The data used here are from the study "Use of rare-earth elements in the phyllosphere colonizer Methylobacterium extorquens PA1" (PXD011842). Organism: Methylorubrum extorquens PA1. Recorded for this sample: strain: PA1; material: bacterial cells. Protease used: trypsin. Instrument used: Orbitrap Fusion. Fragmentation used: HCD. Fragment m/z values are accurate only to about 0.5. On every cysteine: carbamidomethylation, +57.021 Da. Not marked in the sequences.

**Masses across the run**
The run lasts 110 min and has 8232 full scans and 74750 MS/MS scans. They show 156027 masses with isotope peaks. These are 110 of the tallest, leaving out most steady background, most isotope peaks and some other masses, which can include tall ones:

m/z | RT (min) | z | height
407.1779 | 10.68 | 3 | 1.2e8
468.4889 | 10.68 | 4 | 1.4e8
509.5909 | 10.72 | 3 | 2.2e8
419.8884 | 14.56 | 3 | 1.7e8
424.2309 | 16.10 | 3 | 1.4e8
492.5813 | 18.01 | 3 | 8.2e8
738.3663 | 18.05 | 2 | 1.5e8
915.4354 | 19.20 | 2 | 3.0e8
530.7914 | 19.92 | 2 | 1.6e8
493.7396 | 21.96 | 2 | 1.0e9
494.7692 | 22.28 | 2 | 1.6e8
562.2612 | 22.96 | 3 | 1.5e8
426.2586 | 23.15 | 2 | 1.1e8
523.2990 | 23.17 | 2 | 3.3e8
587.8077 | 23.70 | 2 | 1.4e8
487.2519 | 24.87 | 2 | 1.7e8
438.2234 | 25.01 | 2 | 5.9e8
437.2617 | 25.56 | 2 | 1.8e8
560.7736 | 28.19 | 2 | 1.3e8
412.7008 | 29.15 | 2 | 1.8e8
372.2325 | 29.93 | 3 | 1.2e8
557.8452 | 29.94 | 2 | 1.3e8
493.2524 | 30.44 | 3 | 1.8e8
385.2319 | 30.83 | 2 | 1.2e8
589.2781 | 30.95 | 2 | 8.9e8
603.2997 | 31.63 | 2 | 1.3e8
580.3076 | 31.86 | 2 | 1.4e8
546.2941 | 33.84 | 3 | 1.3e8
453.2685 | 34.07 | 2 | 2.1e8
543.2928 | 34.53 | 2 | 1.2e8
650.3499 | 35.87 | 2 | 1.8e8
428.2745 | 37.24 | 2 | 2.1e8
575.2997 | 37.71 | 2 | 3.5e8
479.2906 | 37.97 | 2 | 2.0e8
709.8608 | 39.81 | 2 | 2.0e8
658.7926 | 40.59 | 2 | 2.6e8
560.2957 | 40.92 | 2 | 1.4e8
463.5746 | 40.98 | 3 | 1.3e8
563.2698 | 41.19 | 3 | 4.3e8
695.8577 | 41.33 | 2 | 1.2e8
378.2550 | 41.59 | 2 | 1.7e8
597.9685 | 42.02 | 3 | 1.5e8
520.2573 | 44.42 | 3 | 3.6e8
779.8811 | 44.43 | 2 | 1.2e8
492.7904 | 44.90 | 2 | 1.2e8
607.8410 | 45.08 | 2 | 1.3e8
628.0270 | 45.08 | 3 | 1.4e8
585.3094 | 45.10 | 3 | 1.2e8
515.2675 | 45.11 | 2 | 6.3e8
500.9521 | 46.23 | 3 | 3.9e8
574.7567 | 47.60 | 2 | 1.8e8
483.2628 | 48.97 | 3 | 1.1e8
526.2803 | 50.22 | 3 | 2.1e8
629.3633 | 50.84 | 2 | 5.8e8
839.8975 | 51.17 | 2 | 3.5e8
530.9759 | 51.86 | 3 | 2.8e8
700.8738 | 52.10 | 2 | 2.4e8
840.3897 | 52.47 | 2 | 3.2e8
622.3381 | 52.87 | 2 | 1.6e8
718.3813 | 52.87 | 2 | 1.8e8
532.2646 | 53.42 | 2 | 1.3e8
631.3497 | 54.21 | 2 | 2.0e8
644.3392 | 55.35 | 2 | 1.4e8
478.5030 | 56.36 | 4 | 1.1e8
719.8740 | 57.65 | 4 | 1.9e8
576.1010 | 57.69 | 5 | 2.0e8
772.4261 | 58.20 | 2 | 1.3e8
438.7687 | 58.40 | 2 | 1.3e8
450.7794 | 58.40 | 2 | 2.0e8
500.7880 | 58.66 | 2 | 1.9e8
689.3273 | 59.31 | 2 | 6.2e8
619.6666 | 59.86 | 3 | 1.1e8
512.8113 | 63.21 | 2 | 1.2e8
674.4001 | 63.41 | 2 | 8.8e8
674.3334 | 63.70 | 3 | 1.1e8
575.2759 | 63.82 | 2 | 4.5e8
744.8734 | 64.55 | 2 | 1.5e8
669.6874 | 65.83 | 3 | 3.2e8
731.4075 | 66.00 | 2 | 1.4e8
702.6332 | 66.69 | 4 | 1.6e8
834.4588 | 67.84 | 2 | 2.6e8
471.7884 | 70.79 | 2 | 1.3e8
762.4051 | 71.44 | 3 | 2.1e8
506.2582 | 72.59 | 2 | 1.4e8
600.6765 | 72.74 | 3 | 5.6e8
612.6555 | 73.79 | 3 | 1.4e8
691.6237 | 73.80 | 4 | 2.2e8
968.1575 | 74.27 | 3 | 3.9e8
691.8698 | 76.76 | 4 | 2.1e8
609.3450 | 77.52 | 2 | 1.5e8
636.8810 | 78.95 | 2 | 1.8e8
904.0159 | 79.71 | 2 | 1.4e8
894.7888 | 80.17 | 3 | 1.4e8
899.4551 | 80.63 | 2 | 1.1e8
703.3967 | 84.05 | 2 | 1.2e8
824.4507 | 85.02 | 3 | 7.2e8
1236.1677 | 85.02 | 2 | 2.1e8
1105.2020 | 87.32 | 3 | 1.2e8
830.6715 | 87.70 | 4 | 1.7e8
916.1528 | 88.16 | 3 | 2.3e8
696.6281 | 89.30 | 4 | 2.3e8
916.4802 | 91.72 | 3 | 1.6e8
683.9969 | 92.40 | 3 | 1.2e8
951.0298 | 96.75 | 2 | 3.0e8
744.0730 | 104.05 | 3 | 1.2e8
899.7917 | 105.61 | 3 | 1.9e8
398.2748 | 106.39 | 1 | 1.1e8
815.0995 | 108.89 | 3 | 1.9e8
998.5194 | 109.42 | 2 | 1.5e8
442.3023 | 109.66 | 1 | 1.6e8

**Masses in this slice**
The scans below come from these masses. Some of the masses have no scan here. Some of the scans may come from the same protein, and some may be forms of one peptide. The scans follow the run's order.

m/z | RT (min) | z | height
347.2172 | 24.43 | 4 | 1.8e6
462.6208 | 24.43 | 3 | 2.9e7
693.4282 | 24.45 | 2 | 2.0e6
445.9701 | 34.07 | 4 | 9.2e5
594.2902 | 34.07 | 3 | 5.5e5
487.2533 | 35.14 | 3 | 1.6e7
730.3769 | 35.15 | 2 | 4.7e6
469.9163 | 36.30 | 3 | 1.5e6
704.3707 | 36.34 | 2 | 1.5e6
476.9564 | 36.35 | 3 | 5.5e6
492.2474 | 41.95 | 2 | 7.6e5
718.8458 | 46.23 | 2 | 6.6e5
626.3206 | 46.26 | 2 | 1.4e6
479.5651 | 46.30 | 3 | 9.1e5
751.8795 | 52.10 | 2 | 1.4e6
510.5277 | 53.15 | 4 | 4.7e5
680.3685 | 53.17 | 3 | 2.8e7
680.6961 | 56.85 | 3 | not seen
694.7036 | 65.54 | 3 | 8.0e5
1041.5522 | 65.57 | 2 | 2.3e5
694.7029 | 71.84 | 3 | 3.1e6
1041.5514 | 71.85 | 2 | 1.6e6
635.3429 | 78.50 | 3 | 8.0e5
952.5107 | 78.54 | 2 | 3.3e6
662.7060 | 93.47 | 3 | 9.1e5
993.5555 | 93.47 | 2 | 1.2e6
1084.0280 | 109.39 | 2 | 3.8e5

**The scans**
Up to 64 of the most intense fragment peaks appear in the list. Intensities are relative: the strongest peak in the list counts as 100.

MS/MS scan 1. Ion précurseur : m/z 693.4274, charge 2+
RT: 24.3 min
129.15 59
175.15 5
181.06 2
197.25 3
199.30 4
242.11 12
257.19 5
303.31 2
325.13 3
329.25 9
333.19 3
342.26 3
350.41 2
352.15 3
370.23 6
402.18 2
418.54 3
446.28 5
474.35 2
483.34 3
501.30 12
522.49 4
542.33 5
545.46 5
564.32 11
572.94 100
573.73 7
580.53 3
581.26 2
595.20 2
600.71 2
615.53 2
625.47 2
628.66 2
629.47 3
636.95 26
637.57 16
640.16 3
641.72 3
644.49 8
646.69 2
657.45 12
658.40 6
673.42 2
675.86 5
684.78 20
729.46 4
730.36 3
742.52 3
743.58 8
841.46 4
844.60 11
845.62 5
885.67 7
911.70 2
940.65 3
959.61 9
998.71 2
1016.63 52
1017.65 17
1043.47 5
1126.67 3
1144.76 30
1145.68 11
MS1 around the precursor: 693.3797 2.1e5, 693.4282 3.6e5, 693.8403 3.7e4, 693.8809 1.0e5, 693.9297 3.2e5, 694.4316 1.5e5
Sequences that fit:
#1 IKKGDTVVVLTGR, near certain
Protein: Large ribosomal subunit protein uL24 (rplX, A9W4S9, Methylorubrum extorquens)
Fragment matches: 175.15 is y1+; 242.11 is b2+; 333.19 is y3+; 342.26 is a3+; 370.23 is b3+; 446.28 is y4+; 542.33 is b5+; 545.46 is y5+; 572.94 is y11++; 625.47 is b6-H2O+; 636.95 is y12++; 644.49 is y6+; 684.78 is prec-H2O++; 742.52 is b7+; 743.58 is y7+; 841.46 is b8+; 844.60 is y8+; 845.62 is y8+ 13C; 940.65 is b9+; 959.61 is y9+; 998.71 is y10-H2O+; 1016.63 is y10+; 1017.65 is y10+ 13C; 1126.67 is y11-H2O+; 1144.76 is y11+; 1145.68 is y11+ 13C

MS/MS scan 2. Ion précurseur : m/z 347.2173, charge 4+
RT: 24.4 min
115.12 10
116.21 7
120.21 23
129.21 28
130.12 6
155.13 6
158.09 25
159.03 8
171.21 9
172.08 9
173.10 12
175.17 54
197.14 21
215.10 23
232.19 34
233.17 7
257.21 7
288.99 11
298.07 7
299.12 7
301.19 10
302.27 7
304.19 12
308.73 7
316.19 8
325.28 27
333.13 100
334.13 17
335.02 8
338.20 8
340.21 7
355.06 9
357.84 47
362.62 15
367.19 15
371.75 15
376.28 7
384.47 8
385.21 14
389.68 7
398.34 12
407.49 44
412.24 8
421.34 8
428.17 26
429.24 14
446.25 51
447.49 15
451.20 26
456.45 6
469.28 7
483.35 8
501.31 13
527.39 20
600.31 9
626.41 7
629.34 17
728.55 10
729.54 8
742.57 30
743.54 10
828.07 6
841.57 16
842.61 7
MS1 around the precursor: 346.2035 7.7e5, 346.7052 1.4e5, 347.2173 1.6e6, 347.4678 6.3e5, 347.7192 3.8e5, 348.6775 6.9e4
Same neutral mass as scan 1, in a different charge state and at about the same time. The peaks in common include scan 1's b7+, b8+, y1+, y3+ and y4+.
Sequences that fit:
#1 IKKGDTVVVLTGR, near certain
Protein: Large ribosomal subunit protein uL24 (rplX, A9W4S9, Methylorubrum extorquens)
Fragment matches: 175.17 is y1+; 232.19 is y2+; 316.19 is y3-NH3+; 333.13 is y3+; 371.75 is b7++; 421.34 is b8++; 446.25 is y4+; 527.39 is b10++ or y5-H2O+; 742.57 is b7+; 841.57 is b8+; 842.61 is b8+ 13C

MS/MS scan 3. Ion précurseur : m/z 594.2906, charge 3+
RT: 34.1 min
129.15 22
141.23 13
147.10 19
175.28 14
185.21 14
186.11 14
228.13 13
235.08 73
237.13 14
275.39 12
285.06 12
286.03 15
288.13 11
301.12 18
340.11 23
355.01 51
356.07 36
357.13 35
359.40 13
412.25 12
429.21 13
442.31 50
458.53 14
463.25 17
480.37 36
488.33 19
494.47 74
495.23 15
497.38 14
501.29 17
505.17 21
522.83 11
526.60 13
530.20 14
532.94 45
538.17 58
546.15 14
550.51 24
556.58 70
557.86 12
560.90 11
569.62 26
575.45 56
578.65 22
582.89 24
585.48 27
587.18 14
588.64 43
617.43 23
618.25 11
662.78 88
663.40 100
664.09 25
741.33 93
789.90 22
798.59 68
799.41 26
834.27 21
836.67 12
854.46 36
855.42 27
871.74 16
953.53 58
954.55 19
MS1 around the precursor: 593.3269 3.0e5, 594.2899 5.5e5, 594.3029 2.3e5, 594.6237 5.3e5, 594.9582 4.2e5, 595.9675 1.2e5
Sequences that fit:
#1 GGADGVHLDRADEEALR, near certain
Protein: Putative thiamine-phosphate pyrophosphorylase (TMP pyrophosphorylase) (TMP-PPase) (Thiamine-phosphate synthase) (KEC54_13310, A0A1P8QUG3, Methylorubrum extorquens)
Fragment matches: 175.28 is y1+; 186.11 is b3+; 288.13 is y2+; 301.12 is b4+; 340.11 is b5-H2O+; 359.40 is y3+; 442.31 is y11+++; 480.37 is y8++; 488.33 is y4+; 494.47 is y13+++; 532.94 is y14+++; 538.17 is y9++; 556.58 is y15+++; 575.45 is y16+++; 582.89 is b12++; 588.64 is prec-H2O+++; 617.43 is y5+; 618.25 is y5+ 13C; 662.78 is y11++; 741.33 is y13++; 798.59 is y14++; 834.27 is y15++

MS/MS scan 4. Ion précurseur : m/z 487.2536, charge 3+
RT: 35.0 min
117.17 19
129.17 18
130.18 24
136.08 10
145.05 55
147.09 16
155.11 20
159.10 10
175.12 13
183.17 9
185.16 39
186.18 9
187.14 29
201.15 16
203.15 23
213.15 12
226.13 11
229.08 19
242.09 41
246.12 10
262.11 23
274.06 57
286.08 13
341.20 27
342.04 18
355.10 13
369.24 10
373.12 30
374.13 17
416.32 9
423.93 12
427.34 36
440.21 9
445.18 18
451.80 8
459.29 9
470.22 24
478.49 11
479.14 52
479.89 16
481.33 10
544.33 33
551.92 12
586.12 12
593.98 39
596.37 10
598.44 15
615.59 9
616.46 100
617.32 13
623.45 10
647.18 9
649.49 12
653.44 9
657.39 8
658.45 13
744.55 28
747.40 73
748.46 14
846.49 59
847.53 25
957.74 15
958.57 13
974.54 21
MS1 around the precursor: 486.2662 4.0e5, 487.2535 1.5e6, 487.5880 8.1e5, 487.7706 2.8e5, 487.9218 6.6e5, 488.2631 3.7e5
Sequences that fit:
#1 SGEVIQVMPKEDK, near certain
Protein: Large ribosomal subunit protein uL24 (rplX, A9W4S9, Methylorubrum extorquens)
Fragment matches: 117.17 is a2+; 145.05 is b2+; 147.09 is y1+; 246.12 is a3+; 262.11 is y2+; 274.06 is b3+; 373.12 is b4+ or y3-H2O+; 423.93 is y7++; 481.33 is prec-H2O+++; 544.33 is y9++; 593.98 is y10++; 616.46 is y5+; 617.32 is y5+ 13C; 657.39 is b12++; 658.45 is y11++; 747.40 is y6+; 748.46 is y6+ 13C; 846.49 is y7+; 847.53 is y7+ 13C; 974.54 is y8+

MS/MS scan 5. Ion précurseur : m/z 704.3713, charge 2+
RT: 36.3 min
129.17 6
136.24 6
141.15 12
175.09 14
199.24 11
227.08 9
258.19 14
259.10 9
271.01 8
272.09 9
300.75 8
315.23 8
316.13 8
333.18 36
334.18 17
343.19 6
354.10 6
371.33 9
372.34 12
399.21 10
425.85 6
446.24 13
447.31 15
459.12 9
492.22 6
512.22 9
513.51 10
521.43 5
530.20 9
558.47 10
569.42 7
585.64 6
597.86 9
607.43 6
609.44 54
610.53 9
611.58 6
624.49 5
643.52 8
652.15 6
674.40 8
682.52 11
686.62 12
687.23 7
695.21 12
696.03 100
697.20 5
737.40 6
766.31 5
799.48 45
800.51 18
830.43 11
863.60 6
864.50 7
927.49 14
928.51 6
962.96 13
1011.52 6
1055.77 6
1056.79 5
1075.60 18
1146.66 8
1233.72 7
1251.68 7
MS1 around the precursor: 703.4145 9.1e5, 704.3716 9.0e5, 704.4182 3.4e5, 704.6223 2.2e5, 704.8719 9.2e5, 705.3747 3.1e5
Sequences that fit:
#1 RAQTVQDYLASR, near certain
Protein: Peptidoglycan-associated lipoprotein (pal, A0AAX3WF52, Methylorubrum extorquens)
Fragment matches: 129.17 is a1+; 136.24 is immonium Y; 175.09 is y1+; 315.23 is y3-H2O+; 333.18 is y3+; 446.24 is y4+; 609.44 is y5+; 610.53 is y5+ 13C; 695.21 is prec-H2O++; 799.48 is b7+; 800.51 is b7+ 13C; 1075.60 is b9+; 1146.66 is b10+; 1251.68 is y11+

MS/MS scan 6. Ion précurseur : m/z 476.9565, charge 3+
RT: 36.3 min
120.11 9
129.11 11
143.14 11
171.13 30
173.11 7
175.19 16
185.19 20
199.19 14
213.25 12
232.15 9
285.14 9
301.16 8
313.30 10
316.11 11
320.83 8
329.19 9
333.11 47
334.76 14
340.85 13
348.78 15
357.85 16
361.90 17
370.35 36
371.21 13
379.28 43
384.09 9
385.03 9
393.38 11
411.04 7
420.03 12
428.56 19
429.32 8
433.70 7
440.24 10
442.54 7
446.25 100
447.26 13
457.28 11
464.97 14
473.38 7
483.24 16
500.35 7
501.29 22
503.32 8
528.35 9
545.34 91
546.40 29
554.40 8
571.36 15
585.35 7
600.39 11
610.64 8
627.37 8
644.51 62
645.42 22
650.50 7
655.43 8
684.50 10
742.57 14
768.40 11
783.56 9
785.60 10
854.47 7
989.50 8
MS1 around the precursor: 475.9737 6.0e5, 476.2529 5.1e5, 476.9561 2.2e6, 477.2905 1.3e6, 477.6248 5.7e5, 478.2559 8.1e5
Sequences that fit: unassigned

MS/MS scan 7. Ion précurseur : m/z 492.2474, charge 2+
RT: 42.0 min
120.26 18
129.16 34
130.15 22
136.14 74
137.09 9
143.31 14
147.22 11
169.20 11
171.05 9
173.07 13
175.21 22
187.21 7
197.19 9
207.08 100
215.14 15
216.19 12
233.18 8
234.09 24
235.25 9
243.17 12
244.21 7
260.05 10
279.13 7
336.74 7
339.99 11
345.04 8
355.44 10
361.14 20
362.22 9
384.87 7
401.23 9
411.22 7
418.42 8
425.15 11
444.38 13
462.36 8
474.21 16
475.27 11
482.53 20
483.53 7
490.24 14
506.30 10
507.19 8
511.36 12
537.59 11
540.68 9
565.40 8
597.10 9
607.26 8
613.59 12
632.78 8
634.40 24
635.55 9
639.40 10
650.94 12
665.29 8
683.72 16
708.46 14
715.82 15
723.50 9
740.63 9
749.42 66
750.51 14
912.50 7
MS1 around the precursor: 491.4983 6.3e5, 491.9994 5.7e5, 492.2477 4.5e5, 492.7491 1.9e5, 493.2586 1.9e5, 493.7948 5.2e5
Sequences that fit:
#1 AYDCLTLK, near certain
Protein: Secreted protein (KEC54_22260, A0AAX3WCR0, Methylorubrum extorquens)
Fragment matches: 129.16 is y1-H2O+; 136.14 is immonium Y; 147.22 is y1+; 207.08 is a2+; 243.17 is y2-NH3+; 260.05 is y2+; 361.14 is y3+; 474.21 is y4+; 634.40 is y5+; 635.55 is y5+ 13C; 749.42 is y6+; 750.51 is y6+ 13C; 912.50 is y7+

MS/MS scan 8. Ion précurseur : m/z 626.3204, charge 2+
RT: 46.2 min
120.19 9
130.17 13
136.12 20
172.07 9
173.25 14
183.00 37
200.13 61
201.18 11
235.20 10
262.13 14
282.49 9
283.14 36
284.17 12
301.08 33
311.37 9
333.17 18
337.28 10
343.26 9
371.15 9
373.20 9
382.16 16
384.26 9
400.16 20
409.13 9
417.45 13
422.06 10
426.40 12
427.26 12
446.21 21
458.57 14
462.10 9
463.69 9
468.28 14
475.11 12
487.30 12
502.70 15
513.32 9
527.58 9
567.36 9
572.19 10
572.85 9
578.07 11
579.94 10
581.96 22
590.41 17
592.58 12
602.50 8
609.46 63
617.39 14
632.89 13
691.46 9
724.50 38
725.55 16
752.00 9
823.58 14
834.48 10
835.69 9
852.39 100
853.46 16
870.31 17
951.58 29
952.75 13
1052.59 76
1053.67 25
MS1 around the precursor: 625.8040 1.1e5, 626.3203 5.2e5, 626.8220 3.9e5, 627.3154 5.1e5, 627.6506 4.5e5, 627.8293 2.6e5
Compared with scan 5, the neutral mass is about 156.10 Da lighter. The peaks in common include that scan's y3+, y4+ and y5+.
Sequences that fit:
#1 AQTVQDYLASR, near certain
Protein: Peptidoglycan-associated lipoprotein (pal, A0AAX3WF52, Methylorubrum extorquens)
Fragment matches: 136.12 is immonium Y; 172.07 is a2+; 183.00 is b2-NH3+; 200.13 is b2+; 262.13 is y2+; 283.14 is b3-H2O+; 301.08 is b3+; 333.17 is y3+; 382.16 is b4-H2O+; 400.16 is b4+; 446.21 is y4+; 609.46 is y5+; 617.39 is prec-H2O++; 724.50 is y6+; 725.55 is y6+ 13C; 852.39 is y7+; 853.46 is y7+ 13C; 951.58 is y8+; 952.75 is y8+ 13C; 1052.59 is y9+; 1053.67 is y9+ 13C

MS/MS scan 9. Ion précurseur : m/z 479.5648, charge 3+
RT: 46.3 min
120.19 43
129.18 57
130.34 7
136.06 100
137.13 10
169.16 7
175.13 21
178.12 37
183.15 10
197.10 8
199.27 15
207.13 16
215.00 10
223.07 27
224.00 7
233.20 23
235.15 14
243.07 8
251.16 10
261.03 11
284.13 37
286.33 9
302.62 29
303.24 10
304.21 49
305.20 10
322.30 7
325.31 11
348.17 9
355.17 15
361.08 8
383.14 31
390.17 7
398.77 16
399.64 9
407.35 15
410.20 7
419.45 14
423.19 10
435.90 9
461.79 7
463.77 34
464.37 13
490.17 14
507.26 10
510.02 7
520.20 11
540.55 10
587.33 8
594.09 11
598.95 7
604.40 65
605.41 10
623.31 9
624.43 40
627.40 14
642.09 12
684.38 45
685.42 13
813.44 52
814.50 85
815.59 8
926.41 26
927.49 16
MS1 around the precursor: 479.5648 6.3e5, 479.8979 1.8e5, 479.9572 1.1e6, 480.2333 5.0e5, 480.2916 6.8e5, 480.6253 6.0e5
Sequences that fit:
#1 YSFLIEGHADER, near certain
Protein: Peptidoglycan-associated lipoprotein (pal, A0AAX3WF52, Methylorubrum extorquens)
Fragment matches: 120.19 is immonium F; 136.06 is immonium Y; 175.13 is y1+; 233.20 is b2-H2O+; 251.16 is b2+; 304.21 is y2+; 407.35 is y7++; 463.77 is y8++; 490.17 is y4+; 510.02 is b9++; 520.20 is y9++; 594.09 is y10++; 624.43 is b5+; 627.40 is y5+; 684.38 is y6+; 685.42 is y6+ 13C; 813.44 is y7+; 926.41 is y8+; 927.49 is y8+ 13C

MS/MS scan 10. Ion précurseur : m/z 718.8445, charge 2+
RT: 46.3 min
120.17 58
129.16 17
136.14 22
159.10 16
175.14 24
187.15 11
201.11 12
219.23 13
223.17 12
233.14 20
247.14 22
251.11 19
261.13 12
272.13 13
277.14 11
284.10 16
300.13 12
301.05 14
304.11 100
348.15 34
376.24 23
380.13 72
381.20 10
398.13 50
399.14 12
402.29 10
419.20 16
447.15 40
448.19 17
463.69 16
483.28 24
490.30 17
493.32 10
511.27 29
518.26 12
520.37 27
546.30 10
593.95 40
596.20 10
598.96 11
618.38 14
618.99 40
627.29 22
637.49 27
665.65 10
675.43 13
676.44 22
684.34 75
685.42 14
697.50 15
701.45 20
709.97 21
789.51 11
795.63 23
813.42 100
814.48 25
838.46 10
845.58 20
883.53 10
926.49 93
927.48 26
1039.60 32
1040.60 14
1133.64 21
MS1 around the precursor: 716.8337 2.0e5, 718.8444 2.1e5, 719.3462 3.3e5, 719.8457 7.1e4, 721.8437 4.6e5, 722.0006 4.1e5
The same neutral mass as scan 9, at another charge and at about the same time. The peaks in common include that scan's y4+, y5+, y6+, y7+, y8+, y8++, y9++ and y10++.
Sequences that fit:
#1 YSFLIEGHADER, near certain
Protein: Peptidoglycan-associated lipoprotein (pal, A0AAX3WF52, Methylorubrum extorquens)
Fragment matches: 120.17 is immonium F; 175.14 is y1+; 223.17 is a2+; 233.14 is b2-H2O+; 251.11 is b2+; 304.11 is y2+; 380.13 is b3-H2O+; 381.20 is b3-H2O+ 13C; 398.13 is b3+; 399.14 is b3+ 13C; 419.20 is y3+; 463.69 is y8++; 483.28 is a4+; 490.30 is y4+; 493.32 is b4-H2O+; 511.27 is b4+; 520.37 is y9++; 593.95 is y10++; 627.29 is y5+; 637.49 is y11++; 684.34 is y6+; 685.42 is y6+ 13C; 709.97 is prec-H2O++; 813.42 is y7+; 814.48 is y7+ 13C; 926.49 is y8+; 927.48 is y8+ 13C; 1039.60 is y9+; 1040.60 is y9+ 13C; 1133.64 is b10+

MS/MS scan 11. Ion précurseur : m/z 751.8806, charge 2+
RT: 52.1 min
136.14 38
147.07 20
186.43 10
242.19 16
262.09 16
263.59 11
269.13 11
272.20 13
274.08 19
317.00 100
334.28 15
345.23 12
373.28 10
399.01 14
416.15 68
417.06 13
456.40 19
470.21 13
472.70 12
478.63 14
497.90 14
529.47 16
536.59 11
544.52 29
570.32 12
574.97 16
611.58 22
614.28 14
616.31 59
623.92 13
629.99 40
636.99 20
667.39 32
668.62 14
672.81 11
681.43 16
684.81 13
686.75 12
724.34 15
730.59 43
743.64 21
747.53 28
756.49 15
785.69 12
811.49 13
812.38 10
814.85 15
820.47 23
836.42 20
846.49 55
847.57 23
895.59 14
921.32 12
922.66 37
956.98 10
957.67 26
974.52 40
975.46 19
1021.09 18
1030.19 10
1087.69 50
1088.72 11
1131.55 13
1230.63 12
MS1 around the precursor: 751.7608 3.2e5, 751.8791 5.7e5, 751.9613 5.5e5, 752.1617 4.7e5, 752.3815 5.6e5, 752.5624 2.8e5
Compared with scan 4, the neutral mass is about 43.01 Da heavier. Shared peaks include that scan's y1+, y2+, y5+, y7+, y8+ and y9++. Shifted by that mass: scan 4's b3+ to 317.00.
Sequences that fit:
#1 [Carbamyl]-SGEVIQVMPKEDK, very likely
Protein: Large ribosomal subunit protein uL24 (rplX, A9W4S9, Methylorubrum extorquens)
Fragment matches: 147.07 is y1+; 262.09 is y2+; 317.00 is b3+; 416.15 is b4+; 417.06 is b4+ 13C; 544.52 is y9++; 616.31 is y5+; 756.49 is b7+; 846.49 is y7+; 847.57 is y7+ 13C; 974.52 is y8+; 975.46 is y8+ 13C; 1087.69 is y9+; 1088.72 is y9+ 13C

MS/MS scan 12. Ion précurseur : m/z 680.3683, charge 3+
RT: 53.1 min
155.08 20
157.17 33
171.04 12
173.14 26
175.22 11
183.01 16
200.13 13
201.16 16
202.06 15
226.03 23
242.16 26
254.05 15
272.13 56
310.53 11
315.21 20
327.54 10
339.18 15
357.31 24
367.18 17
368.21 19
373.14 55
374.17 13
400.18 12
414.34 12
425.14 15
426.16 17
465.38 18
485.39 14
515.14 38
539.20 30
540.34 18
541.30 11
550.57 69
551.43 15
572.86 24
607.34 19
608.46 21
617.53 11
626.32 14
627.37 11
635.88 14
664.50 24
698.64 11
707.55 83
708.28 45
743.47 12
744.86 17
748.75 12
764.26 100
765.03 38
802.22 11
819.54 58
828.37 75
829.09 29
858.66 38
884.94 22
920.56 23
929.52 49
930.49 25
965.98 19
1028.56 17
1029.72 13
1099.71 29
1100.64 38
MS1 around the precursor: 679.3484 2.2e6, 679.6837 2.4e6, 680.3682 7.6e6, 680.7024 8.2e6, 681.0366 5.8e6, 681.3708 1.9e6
Sequences that fit:
#1 EAAIQLSNIAVADANGKPTR, near certain
Protein: Large ribosomal subunit protein uL24 (rplX, A9W4S9, Methylorubrum extorquens)
Fragment matches: 157.17 is y1-H2O+; 173.14 is a2+; 175.22 is y1+; 183.01 is b2-H2O+; 201.16 is b2+; 254.05 is b3-H2O+; 272.13 is b3+; 367.18 is b4-H2O+; 373.14 is y3+; 374.17 is y3+ 13C; 465.38 is y9++; 515.14 is y10++; 550.57 is y11++; 608.46 is b6-H2O+; 626.32 is b6+; 707.55 is y14++; 743.47 is y7+; 764.26 is y15++; 828.37 is y16++; 858.66 is y8+; 884.94 is y17++; 929.52 is y9+; 930.49 is y9+ 13C; 1028.56 is y10+; 1029.72 is y10+ 13C; 1099.71 is y11+

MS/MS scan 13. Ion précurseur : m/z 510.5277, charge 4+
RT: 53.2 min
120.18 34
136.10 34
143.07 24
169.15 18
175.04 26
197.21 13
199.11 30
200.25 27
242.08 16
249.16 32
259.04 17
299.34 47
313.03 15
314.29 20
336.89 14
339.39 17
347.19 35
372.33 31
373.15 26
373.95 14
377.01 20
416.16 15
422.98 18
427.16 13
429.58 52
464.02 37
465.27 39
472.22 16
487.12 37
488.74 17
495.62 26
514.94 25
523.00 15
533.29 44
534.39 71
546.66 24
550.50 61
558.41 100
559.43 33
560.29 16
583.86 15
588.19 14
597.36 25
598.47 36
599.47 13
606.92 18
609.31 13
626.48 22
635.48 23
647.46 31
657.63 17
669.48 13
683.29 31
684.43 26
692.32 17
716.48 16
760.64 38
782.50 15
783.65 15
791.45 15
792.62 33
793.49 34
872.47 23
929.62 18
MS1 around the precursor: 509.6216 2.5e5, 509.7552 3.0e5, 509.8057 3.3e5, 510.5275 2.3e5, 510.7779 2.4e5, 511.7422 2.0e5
The same neutral mass as scan 12, in a different charge state and at about the same time. The peaks in common include scan 12's b6+, y1+, y9+, y9++, y10++ and y11++.
Sequences that fit:
#1 EAAIQLSNIAVADANGKPTR, near certain
Protein: Large ribosomal subunit protein uL24 (rplX, A9W4S9, Methylorubrum extorquens)
Fragment matches: 175.04 is y1+; 336.89 is y6++; 372.33 is y7++; 465.27 is y9++; 472.22 is y14+++; 514.94 is y10++; 550.50 is y11++; 558.41 is y5+; 559.43 is y5+ 13C; 606.92 is y12++; 609.31 is b6-NH3+; 626.48 is b6+; 929.62 is y9+

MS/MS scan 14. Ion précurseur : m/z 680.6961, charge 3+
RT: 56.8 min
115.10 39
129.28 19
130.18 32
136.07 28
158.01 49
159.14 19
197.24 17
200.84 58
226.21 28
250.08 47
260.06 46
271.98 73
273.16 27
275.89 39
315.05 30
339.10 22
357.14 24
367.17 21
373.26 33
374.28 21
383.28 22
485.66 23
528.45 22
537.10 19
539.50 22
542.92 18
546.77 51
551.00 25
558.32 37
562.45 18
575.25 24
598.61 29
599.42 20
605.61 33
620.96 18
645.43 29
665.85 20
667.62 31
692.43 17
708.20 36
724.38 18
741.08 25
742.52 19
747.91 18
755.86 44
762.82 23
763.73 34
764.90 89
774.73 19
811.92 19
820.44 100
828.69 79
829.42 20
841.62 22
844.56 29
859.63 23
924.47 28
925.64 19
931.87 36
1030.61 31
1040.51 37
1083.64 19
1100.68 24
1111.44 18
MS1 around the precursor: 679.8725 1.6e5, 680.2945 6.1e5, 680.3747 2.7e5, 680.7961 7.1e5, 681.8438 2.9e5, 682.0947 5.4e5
Compared with scan 12, this peptide measures about 0.98 Da heavier. The peaks in common include that scan's b2+, b3+, y3+, y11++ and y16++.
Sequences that fit:
#1 EAAIQLSNIAVADAN[Deamidated]GKPTR, toss-up
Protein: Large ribosomal subunit protein uL24 (rplX, A9W4S9, Methylorubrum extorquens), if the peptide is right
Fragment matches: 200.84 is b2+; 271.98 is b3+; 275.89 is y2+; 357.14 is a4+ or b7++; 367.17 is b4-H2O+; 373.26 is y3+; 546.77 is b11-H2O++ or y16-H2O+++; 551.00 is y11++; 558.32 is y5+; 708.20 is y14++; 764.90 is y15++; 828.69 is y16++; 924.47 is b19-H2O++

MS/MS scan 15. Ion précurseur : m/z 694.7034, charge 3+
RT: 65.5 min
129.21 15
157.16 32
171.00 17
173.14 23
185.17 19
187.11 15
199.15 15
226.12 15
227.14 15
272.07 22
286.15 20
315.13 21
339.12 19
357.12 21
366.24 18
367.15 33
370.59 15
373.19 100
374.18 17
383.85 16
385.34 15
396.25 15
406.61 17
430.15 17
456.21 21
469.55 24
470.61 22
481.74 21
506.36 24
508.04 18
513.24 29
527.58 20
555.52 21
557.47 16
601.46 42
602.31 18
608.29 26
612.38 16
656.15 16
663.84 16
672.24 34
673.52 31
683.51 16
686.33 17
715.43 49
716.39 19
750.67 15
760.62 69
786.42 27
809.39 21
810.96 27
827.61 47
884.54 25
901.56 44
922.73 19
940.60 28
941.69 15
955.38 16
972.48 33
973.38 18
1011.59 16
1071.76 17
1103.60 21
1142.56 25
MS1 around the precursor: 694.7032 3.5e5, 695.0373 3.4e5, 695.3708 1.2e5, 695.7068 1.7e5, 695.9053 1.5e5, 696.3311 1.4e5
Against scan 12, this peptide measures about 43.01 Da heavier. Shared peaks include scan 12's b3+ and y3+. Moved by the same mass: scan 12's y7+ to 786.42, y8+ to 901.56, y9+ to 972.48, y11+ to 1142.56.
Sequences that fit:
#1 EAAIQLSNIAVADANGK[Carbamyl]PTR, very likely
Protein: Large ribosomal subunit protein uL24 (rplX, A9W4S9, Methylorubrum extorquens)
Fragment matches: 157.16 is y1-H2O+; 173.14 is a2+; 187.11 is y3++; 272.07 is b3+; 367.15 is b4-H2O+; 373.19 is y3+; 374.18 is y3+ 13C; 385.34 is b4+; 506.36 is b10++; 513.24 is b5+; 601.46 is y5+; 602.31 is y5+ 13C; 608.29 is b6-H2O+; 715.43 is y6+; 716.39 is y6+ 13C; 786.42 is y7+; 809.39 is b8-H2O+; 827.61 is b8+; 901.56 is y8+; 940.60 is b9+; 955.38 is y9-NH3+; 972.48 is y9+; 973.38 is y9+ 13C; 1011.59 is b10+; 1142.56 is y11+

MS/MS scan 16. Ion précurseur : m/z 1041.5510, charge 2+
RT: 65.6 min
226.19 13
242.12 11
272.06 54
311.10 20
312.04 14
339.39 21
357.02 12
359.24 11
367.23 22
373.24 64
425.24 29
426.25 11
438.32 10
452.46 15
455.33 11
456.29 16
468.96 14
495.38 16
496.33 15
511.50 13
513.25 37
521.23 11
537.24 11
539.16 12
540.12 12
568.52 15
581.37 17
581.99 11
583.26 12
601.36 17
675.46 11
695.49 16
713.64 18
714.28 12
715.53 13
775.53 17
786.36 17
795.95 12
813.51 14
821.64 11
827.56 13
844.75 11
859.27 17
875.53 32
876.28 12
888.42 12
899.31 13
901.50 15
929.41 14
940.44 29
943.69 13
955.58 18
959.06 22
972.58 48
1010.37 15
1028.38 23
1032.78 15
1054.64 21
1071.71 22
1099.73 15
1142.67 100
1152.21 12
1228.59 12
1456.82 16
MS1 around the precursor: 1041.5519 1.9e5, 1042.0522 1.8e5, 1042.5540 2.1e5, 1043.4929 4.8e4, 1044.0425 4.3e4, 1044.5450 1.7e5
Same neutral mass as scan 15, at another charge and at about the same time. The peaks in common include that scan's b9+, y3+, y5+, y6+, y7+, y8+, y9+ and y11+.
Sequences that fit:
#1 EAAIQLSNIAVADANGK[Carbamyl]PTR, very likely
Protein: Large ribosomal subunit protein uL24 (rplX, A9W4S9, Methylorubrum extorquens)
Fragment matches: 272.06 is b3+; 367.23 is b4-H2O+; 373.24 is y3+; 495.38 is b5-H2O+; 513.25 is b5+; 583.26 is y5-H2O+; 601.36 is y5+; 695.49 is b7-H2O+; 713.64 is b7+; 715.53 is y6+; 786.36 is y7+; 827.56 is b8+; 901.50 is y8+; 940.44 is b9+; 972.58 is y9+; 1032.78 is prec-H2O++; 1054.64 is y10-NH3+; 1071.71 is y10+; 1142.67 is y11+; 1456.82 is y14+

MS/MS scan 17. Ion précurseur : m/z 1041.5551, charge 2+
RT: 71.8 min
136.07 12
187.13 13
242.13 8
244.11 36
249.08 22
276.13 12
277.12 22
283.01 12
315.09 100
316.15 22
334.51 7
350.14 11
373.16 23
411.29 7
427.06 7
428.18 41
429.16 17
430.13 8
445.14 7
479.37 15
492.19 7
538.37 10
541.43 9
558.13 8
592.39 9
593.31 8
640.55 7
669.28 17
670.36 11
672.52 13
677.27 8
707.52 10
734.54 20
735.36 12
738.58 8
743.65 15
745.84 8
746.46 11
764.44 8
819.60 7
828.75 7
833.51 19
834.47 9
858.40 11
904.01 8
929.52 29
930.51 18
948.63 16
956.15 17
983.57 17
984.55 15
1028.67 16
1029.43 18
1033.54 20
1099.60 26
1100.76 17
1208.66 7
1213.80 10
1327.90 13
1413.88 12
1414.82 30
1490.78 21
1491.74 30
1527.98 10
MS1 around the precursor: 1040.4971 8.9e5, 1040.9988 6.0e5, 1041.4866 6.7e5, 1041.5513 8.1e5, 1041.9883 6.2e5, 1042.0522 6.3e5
Relative to scan 12, the neutral mass is about 43.01 Da heavier. The peaks in common include that scan's y3+, y8+, y9+, y10+, y11+ and y14++. Moved by the same mass: scan 12's b2+ to 244.11, b3+ to 315.09, b6+ to 669.28.
Sequences that fit:
#1 [Carbamyl]-EAAIQLSNIAVADANGKPTR, very likely
Protein: Large ribosomal subunit protein uL24 (rplX, A9W4S9, Methylorubrum extorquens)
Fragment matches: 244.11 is b2+; 276.13 is y2+; 315.09 is b3+; 373.16 is y3+; 411.29 is b4-NH3+; 428.18 is b4+; 538.37 is b5-H2O+; 541.43 is y11-H2O++ or y5-NH3+; 669.28 is b6+; 672.52 is y6+; 707.52 is y14++; 738.58 is b7-H2O+; 858.40 is y8+; 904.01 is b18++; 929.52 is y9+; 930.51 is y9+ 13C; 983.57 is b9+; 1028.67 is y10+; 1099.60 is y11+; 1100.76 is y11+ 13C; 1413.88 is y14+

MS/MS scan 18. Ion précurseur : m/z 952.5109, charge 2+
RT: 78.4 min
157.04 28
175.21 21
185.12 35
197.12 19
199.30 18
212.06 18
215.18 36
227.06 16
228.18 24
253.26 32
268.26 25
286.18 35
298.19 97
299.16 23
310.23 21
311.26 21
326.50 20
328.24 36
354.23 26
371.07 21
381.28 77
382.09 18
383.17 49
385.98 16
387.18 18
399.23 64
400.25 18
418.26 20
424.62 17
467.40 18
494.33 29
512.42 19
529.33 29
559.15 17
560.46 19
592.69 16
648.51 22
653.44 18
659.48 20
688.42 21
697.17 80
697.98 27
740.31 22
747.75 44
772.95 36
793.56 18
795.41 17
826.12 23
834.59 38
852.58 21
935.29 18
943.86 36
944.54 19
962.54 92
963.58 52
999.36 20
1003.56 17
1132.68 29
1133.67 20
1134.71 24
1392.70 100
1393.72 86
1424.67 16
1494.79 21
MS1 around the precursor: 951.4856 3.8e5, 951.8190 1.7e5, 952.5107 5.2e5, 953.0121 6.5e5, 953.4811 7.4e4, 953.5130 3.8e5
Sequences that fit:
#1 LALLTPYGLGASEAEATAR, very likely
#2 LALTLPYGLGASEAEATAR, long shot
The order of two neighbouring residues is in doubt.
Protein: Putative thiamine-phosphate pyrophosphorylase (TMP pyrophosphorylase) (TMP-PPase) (Thiamine-phosphate synthase) (KEC54_13310, A0A1P8QUG3, Methylorubrum extorquens)
Fragment matches (first sequence): 157.04 is a2+ or y1-H2O+; 175.21 is y1+; 185.12 is b2+; 228.18 is y2-H2O+; 298.19 is b3+; 418.26 is y4+; 494.33 is b5-H2O+; 512.42 is b5+; 529.33 is y5-H2O+ or y11-H2O++; 648.51 is y13++; 697.17 is y14++; 747.75 is y15++ or y7+; 834.59 is y8+; 943.86 is prec-H2O++; 962.54 is y10+; 963.58 is y10+ 13C; 1132.68 is y12+; 1133.67 is y12+ 13C; 1392.70 is y14+; 1393.72 is y14+ 13C

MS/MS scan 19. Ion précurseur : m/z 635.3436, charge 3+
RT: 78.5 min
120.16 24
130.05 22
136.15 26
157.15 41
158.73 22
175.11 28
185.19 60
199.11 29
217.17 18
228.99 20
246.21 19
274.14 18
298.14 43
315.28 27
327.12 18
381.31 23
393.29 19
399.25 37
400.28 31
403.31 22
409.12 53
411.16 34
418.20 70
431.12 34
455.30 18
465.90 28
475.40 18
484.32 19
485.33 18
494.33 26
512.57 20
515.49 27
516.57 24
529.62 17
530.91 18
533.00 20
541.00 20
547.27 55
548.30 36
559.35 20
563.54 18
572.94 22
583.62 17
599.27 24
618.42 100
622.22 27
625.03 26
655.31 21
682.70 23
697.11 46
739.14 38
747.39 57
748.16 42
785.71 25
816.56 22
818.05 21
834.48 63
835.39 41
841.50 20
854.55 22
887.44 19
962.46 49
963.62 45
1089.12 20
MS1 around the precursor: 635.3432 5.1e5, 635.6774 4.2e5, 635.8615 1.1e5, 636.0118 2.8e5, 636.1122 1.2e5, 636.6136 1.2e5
Same neutral mass as scan 18, at another charge and at about the same time. Shared peaks include scan 18's b2+, b3+, y1+, y4+, y8+, y10+ and y14++.
Sequences that fit:
#1 LALLTPYGLGASEAEATAR, near certain
Protein: Putative thiamine-phosphate pyrophosphorylase (TMP pyrophosphorylase) (TMP-PPase) (Thiamine-phosphate synthase) (KEC54_13310, A0A1P8QUG3, Methylorubrum extorquens)
Fragment matches: 136.15 is immonium Y; 157.15 is a2+ or y1-H2O+; 175.11 is y1+; 185.19 is b2+; 246.21 is y2+; 274.14 is y5++; 298.14 is b3+; 393.29 is b4-H2O+; 411.16 is b4+; 418.20 is y4+; 484.32 is a5+; 494.33 is b5-H2O+; 547.27 is y5+; 618.42 is y6+; 697.11 is y14++; 747.39 is y7+; 834.48 is y8+; 835.39 is y8+ 13C; 962.46 is y10+

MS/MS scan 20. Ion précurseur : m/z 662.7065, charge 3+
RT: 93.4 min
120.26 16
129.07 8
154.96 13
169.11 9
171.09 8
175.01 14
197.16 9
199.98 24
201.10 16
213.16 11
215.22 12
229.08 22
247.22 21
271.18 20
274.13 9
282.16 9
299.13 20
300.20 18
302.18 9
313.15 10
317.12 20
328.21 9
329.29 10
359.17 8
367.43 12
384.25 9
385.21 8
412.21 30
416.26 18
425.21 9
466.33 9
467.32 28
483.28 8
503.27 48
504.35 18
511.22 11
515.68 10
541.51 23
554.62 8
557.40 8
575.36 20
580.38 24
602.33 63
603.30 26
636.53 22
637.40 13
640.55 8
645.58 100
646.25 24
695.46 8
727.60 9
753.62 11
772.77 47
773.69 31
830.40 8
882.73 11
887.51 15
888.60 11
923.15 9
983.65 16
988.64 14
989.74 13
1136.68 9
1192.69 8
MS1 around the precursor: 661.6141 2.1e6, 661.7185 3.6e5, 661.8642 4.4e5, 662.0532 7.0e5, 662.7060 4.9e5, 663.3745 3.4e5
Sequences that fit:
#1 GAAVLVSVPGFTGDIVSVAAR, near certain
Protein: Putative thiamine-phosphate pyrophosphorylase (TMP pyrophosphorylase) (TMP-PPase) (Thiamine-phosphate synthase) (KEC54_13310, A0A1P8QUG3, Methylorubrum extorquens)
Fragment matches: 129.07 is b2+; 175.01 is y1+; 199.98 is b3+; 229.08 is y2-NH3+; 271.18 is a4+; 299.13 is b4+; 317.12 is y3+; 384.25 is a5+; 412.21 is b5+; 416.26 is y4+; 483.28 is a6+; 503.27 is y5+; 504.35 is y5+ 13C; 511.22 is b6+; 541.51 is b12-H2O++; 580.38 is b7-H2O+; 602.33 is y6+; 603.30 is y6+ 13C; 636.53 is b14++ or y13-H2O++; 645.58 is y13++; 830.40 is y8+; 887.51 is y9+; 888.60 is y9+ 13C; 988.64 is y10+; 1192.69 is y12+

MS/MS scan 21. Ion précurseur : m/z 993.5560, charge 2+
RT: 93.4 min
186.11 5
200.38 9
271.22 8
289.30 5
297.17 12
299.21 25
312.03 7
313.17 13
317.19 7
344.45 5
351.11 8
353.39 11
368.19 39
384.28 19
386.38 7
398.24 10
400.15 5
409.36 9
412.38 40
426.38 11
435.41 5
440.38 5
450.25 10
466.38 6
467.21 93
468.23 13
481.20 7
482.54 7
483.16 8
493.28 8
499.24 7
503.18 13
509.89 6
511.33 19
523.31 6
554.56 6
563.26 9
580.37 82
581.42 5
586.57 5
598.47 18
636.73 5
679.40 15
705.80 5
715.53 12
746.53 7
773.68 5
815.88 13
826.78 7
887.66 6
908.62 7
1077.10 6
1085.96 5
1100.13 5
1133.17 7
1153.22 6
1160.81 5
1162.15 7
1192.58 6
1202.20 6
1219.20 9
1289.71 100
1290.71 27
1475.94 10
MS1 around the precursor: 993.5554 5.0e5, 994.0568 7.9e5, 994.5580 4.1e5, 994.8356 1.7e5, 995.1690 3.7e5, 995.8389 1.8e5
Same neutral mass as scan 20, in a different charge state and at about the same time. The peaks in common include scan 20's b3+, b4+, b5+, b6+, y3+, y5+, y9+ and y12+.
Sequences that fit:
#1 GAAVLVSVPGFTGDIVSVAAR, near certain
Protein: Putative thiamine-phosphate pyrophosphorylase (TMP pyrophosphorylase) (TMP-PPase) (Thiamine-phosphate synthase) (KEC54_13310, A0A1P8QUG3, Methylorubrum extorquens)
Fragment matches: 200.38 is b3+; 271.22 is a4+; 299.21 is b4+; 317.19 is y3+; 384.28 is a5+; 398.24 is y4-H2O+; 412.38 is b5+; 493.28 is b6-H2O+; 503.18 is y5+; 511.33 is b6+; 580.37 is b7-H2O+; 581.42 is b7-H2O+ 13C; 598.47 is b7+; 679.40 is b8-H2O+; 715.53 is y7+; 887.66 is y9+; 1192.58 is y12+; 1289.71 is y13+; 1290.71 is y13+ 13C; 1475.94 is y15+

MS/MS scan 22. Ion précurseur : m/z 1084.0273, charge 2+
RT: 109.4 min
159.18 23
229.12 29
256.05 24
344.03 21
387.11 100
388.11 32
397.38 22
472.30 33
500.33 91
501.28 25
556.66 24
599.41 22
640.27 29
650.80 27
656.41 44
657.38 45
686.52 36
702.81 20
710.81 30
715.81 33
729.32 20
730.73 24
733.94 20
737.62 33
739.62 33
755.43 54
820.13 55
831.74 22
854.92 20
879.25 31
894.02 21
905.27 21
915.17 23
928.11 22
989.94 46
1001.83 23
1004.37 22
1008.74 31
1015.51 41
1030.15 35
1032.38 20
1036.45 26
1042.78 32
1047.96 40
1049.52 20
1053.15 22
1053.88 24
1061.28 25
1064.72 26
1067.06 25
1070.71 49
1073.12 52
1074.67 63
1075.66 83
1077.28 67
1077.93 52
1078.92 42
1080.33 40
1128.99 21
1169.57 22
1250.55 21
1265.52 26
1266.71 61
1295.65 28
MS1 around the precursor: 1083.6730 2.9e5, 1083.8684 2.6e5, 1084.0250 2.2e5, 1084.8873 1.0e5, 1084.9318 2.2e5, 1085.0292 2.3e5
Sequences that fit:
#1 [Carbamyl]-DLDIVGVFPDYASAQTAWR, toss-up
Protein: DUF4170 domain-containing protein (BK022_12385, A0A1S1P095, Methylorubrum extorquens), if the peptide is right
Fragment matches: 387.11 is b3+; 388.11 is b3+ 13C; 500.33 is b4+; 501.28 is b4+ 13C; 599.41 is b5+; 656.41 is b6+; 755.43 is b7+; 1036.45 is y9-NH3+; 1265.52 is y11+

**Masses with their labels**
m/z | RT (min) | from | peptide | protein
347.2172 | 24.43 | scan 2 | IKKGDTVVVLTGR | rplX
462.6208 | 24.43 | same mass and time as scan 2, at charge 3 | IKKGDTVVVLTGR | rplX
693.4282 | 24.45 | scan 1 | IKKGDTVVVLTGR | rplX
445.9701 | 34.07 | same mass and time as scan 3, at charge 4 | GGADGVHLDRADEEALR | Putative thiamine-phosphate pyrophosphorylase (TMP pyrophosphorylase) (TMP-PPase) (Thiamine-phosphate synthase) (A0A1P8QUG3)
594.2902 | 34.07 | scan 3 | GGADGVHLDRADEEALR | Putative thiamine-phosphate pyrophosphorylase (TMP pyrophosphorylase) (TMP-PPase) (Thiamine-phosphate synthase) (A0A1P8QUG3)
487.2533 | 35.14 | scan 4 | SGEVIQVMPKEDK | rplX
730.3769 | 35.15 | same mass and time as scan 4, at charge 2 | SGEVIQVMPKEDK | rplX
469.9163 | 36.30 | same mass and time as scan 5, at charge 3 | RAQTVQDYLASR | pal
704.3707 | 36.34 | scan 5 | RAQTVQDYLASR | pal
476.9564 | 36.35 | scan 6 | not assigned | -
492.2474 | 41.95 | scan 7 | AYDCLTLK | Secreted protein (A0AAX3WCR0)
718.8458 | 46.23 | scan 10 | YSFLIEGHADER | pal
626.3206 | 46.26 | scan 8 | AQTVQDYLASR | pal
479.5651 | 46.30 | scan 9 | YSFLIEGHADER | pal
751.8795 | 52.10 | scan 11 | [Carbamyl]-SGEVIQVMPKEDK | rplX
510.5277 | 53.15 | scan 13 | EAAIQLSNIAVADANGKPTR | rplX
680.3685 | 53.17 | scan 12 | EAAIQLSNIAVADANGKPTR | rplX
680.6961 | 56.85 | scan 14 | EAAIQLSNIAVADAN[Deamidated]GKPTR (uncertain) | rplX, if the peptide is right
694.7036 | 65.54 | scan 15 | EAAIQLSNIAVADANGK[Carbamyl]PTR | rplX
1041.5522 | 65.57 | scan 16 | EAAIQLSNIAVADANGK[Carbamyl]PTR | rplX
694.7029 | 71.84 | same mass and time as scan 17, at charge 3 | [Carbamyl]-EAAIQLSNIAVADANGKPTR | rplX
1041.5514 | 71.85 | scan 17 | [Carbamyl]-EAAIQLSNIAVADANGKPTR | rplX
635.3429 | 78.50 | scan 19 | LALLTPYGLGASEAEATAR | Putative thiamine-phosphate pyrophosphorylase (TMP pyrophosphorylase) (TMP-PPase) (Thiamine-phosphate synthase) (A0A1P8QUG3)
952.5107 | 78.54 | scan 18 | LALLTPYGLGASEAEATAR | Putative thiamine-phosphate pyrophosphorylase (TMP pyrophosphorylase) (TMP-PPase) (Thiamine-phosphate synthase) (A0A1P8QUG3)
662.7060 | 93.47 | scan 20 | GAAVLVSVPGFTGDIVSVAAR | Putative thiamine-phosphate pyrophosphorylase (TMP pyrophosphorylase) (TMP-PPase) (Thiamine-phosphate synthase) (A0A1P8QUG3)
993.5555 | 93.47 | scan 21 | GAAVLVSVPGFTGDIVSVAAR | Putative thiamine-phosphate pyrophosphorylase (TMP pyrophosphorylase) (TMP-PPase) (Thiamine-phosphate synthase) (A0A1P8QUG3)
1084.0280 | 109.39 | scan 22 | [Carbamyl]-DLDIVGVFPDYASAQTAWR (only a guess) | DUF4170 domain-containing protein (A0A1S1P095), if the peptide is right

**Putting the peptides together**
- Scans 1, 2, 4, 11, 12, 13, 15, 16 and 17: 3 peptides of Large ribosomal subunit protein uL24 (rplX, A9W4S9, Methylorubrum extorquens). These scans cover residues 5-17, 22-34 and 61-80 of its 104 residues. Scan 14 may belong here too.
- Scans 3, 18, 19, 20 and 21: 3 peptides of Putative thiamine-phosphate pyrophosphorylase (TMP pyrophosphorylase) (TMP-PPase) (Thiamine-phosphate synthase) (KEC54_13310, A0A1P8QUG3, Methylorubrum extorquens). These scans cover residues 13-31 and 72-109 of its 222 residues.
- Scans 5, 8, 9 and 10: 3 peptides of Peptidoglycan-associated lipoprotein (pal, A0AAX3WF52, Methylorubrum extorquens). These scans cover residues 92-103 and 116-127 of its 170 residues.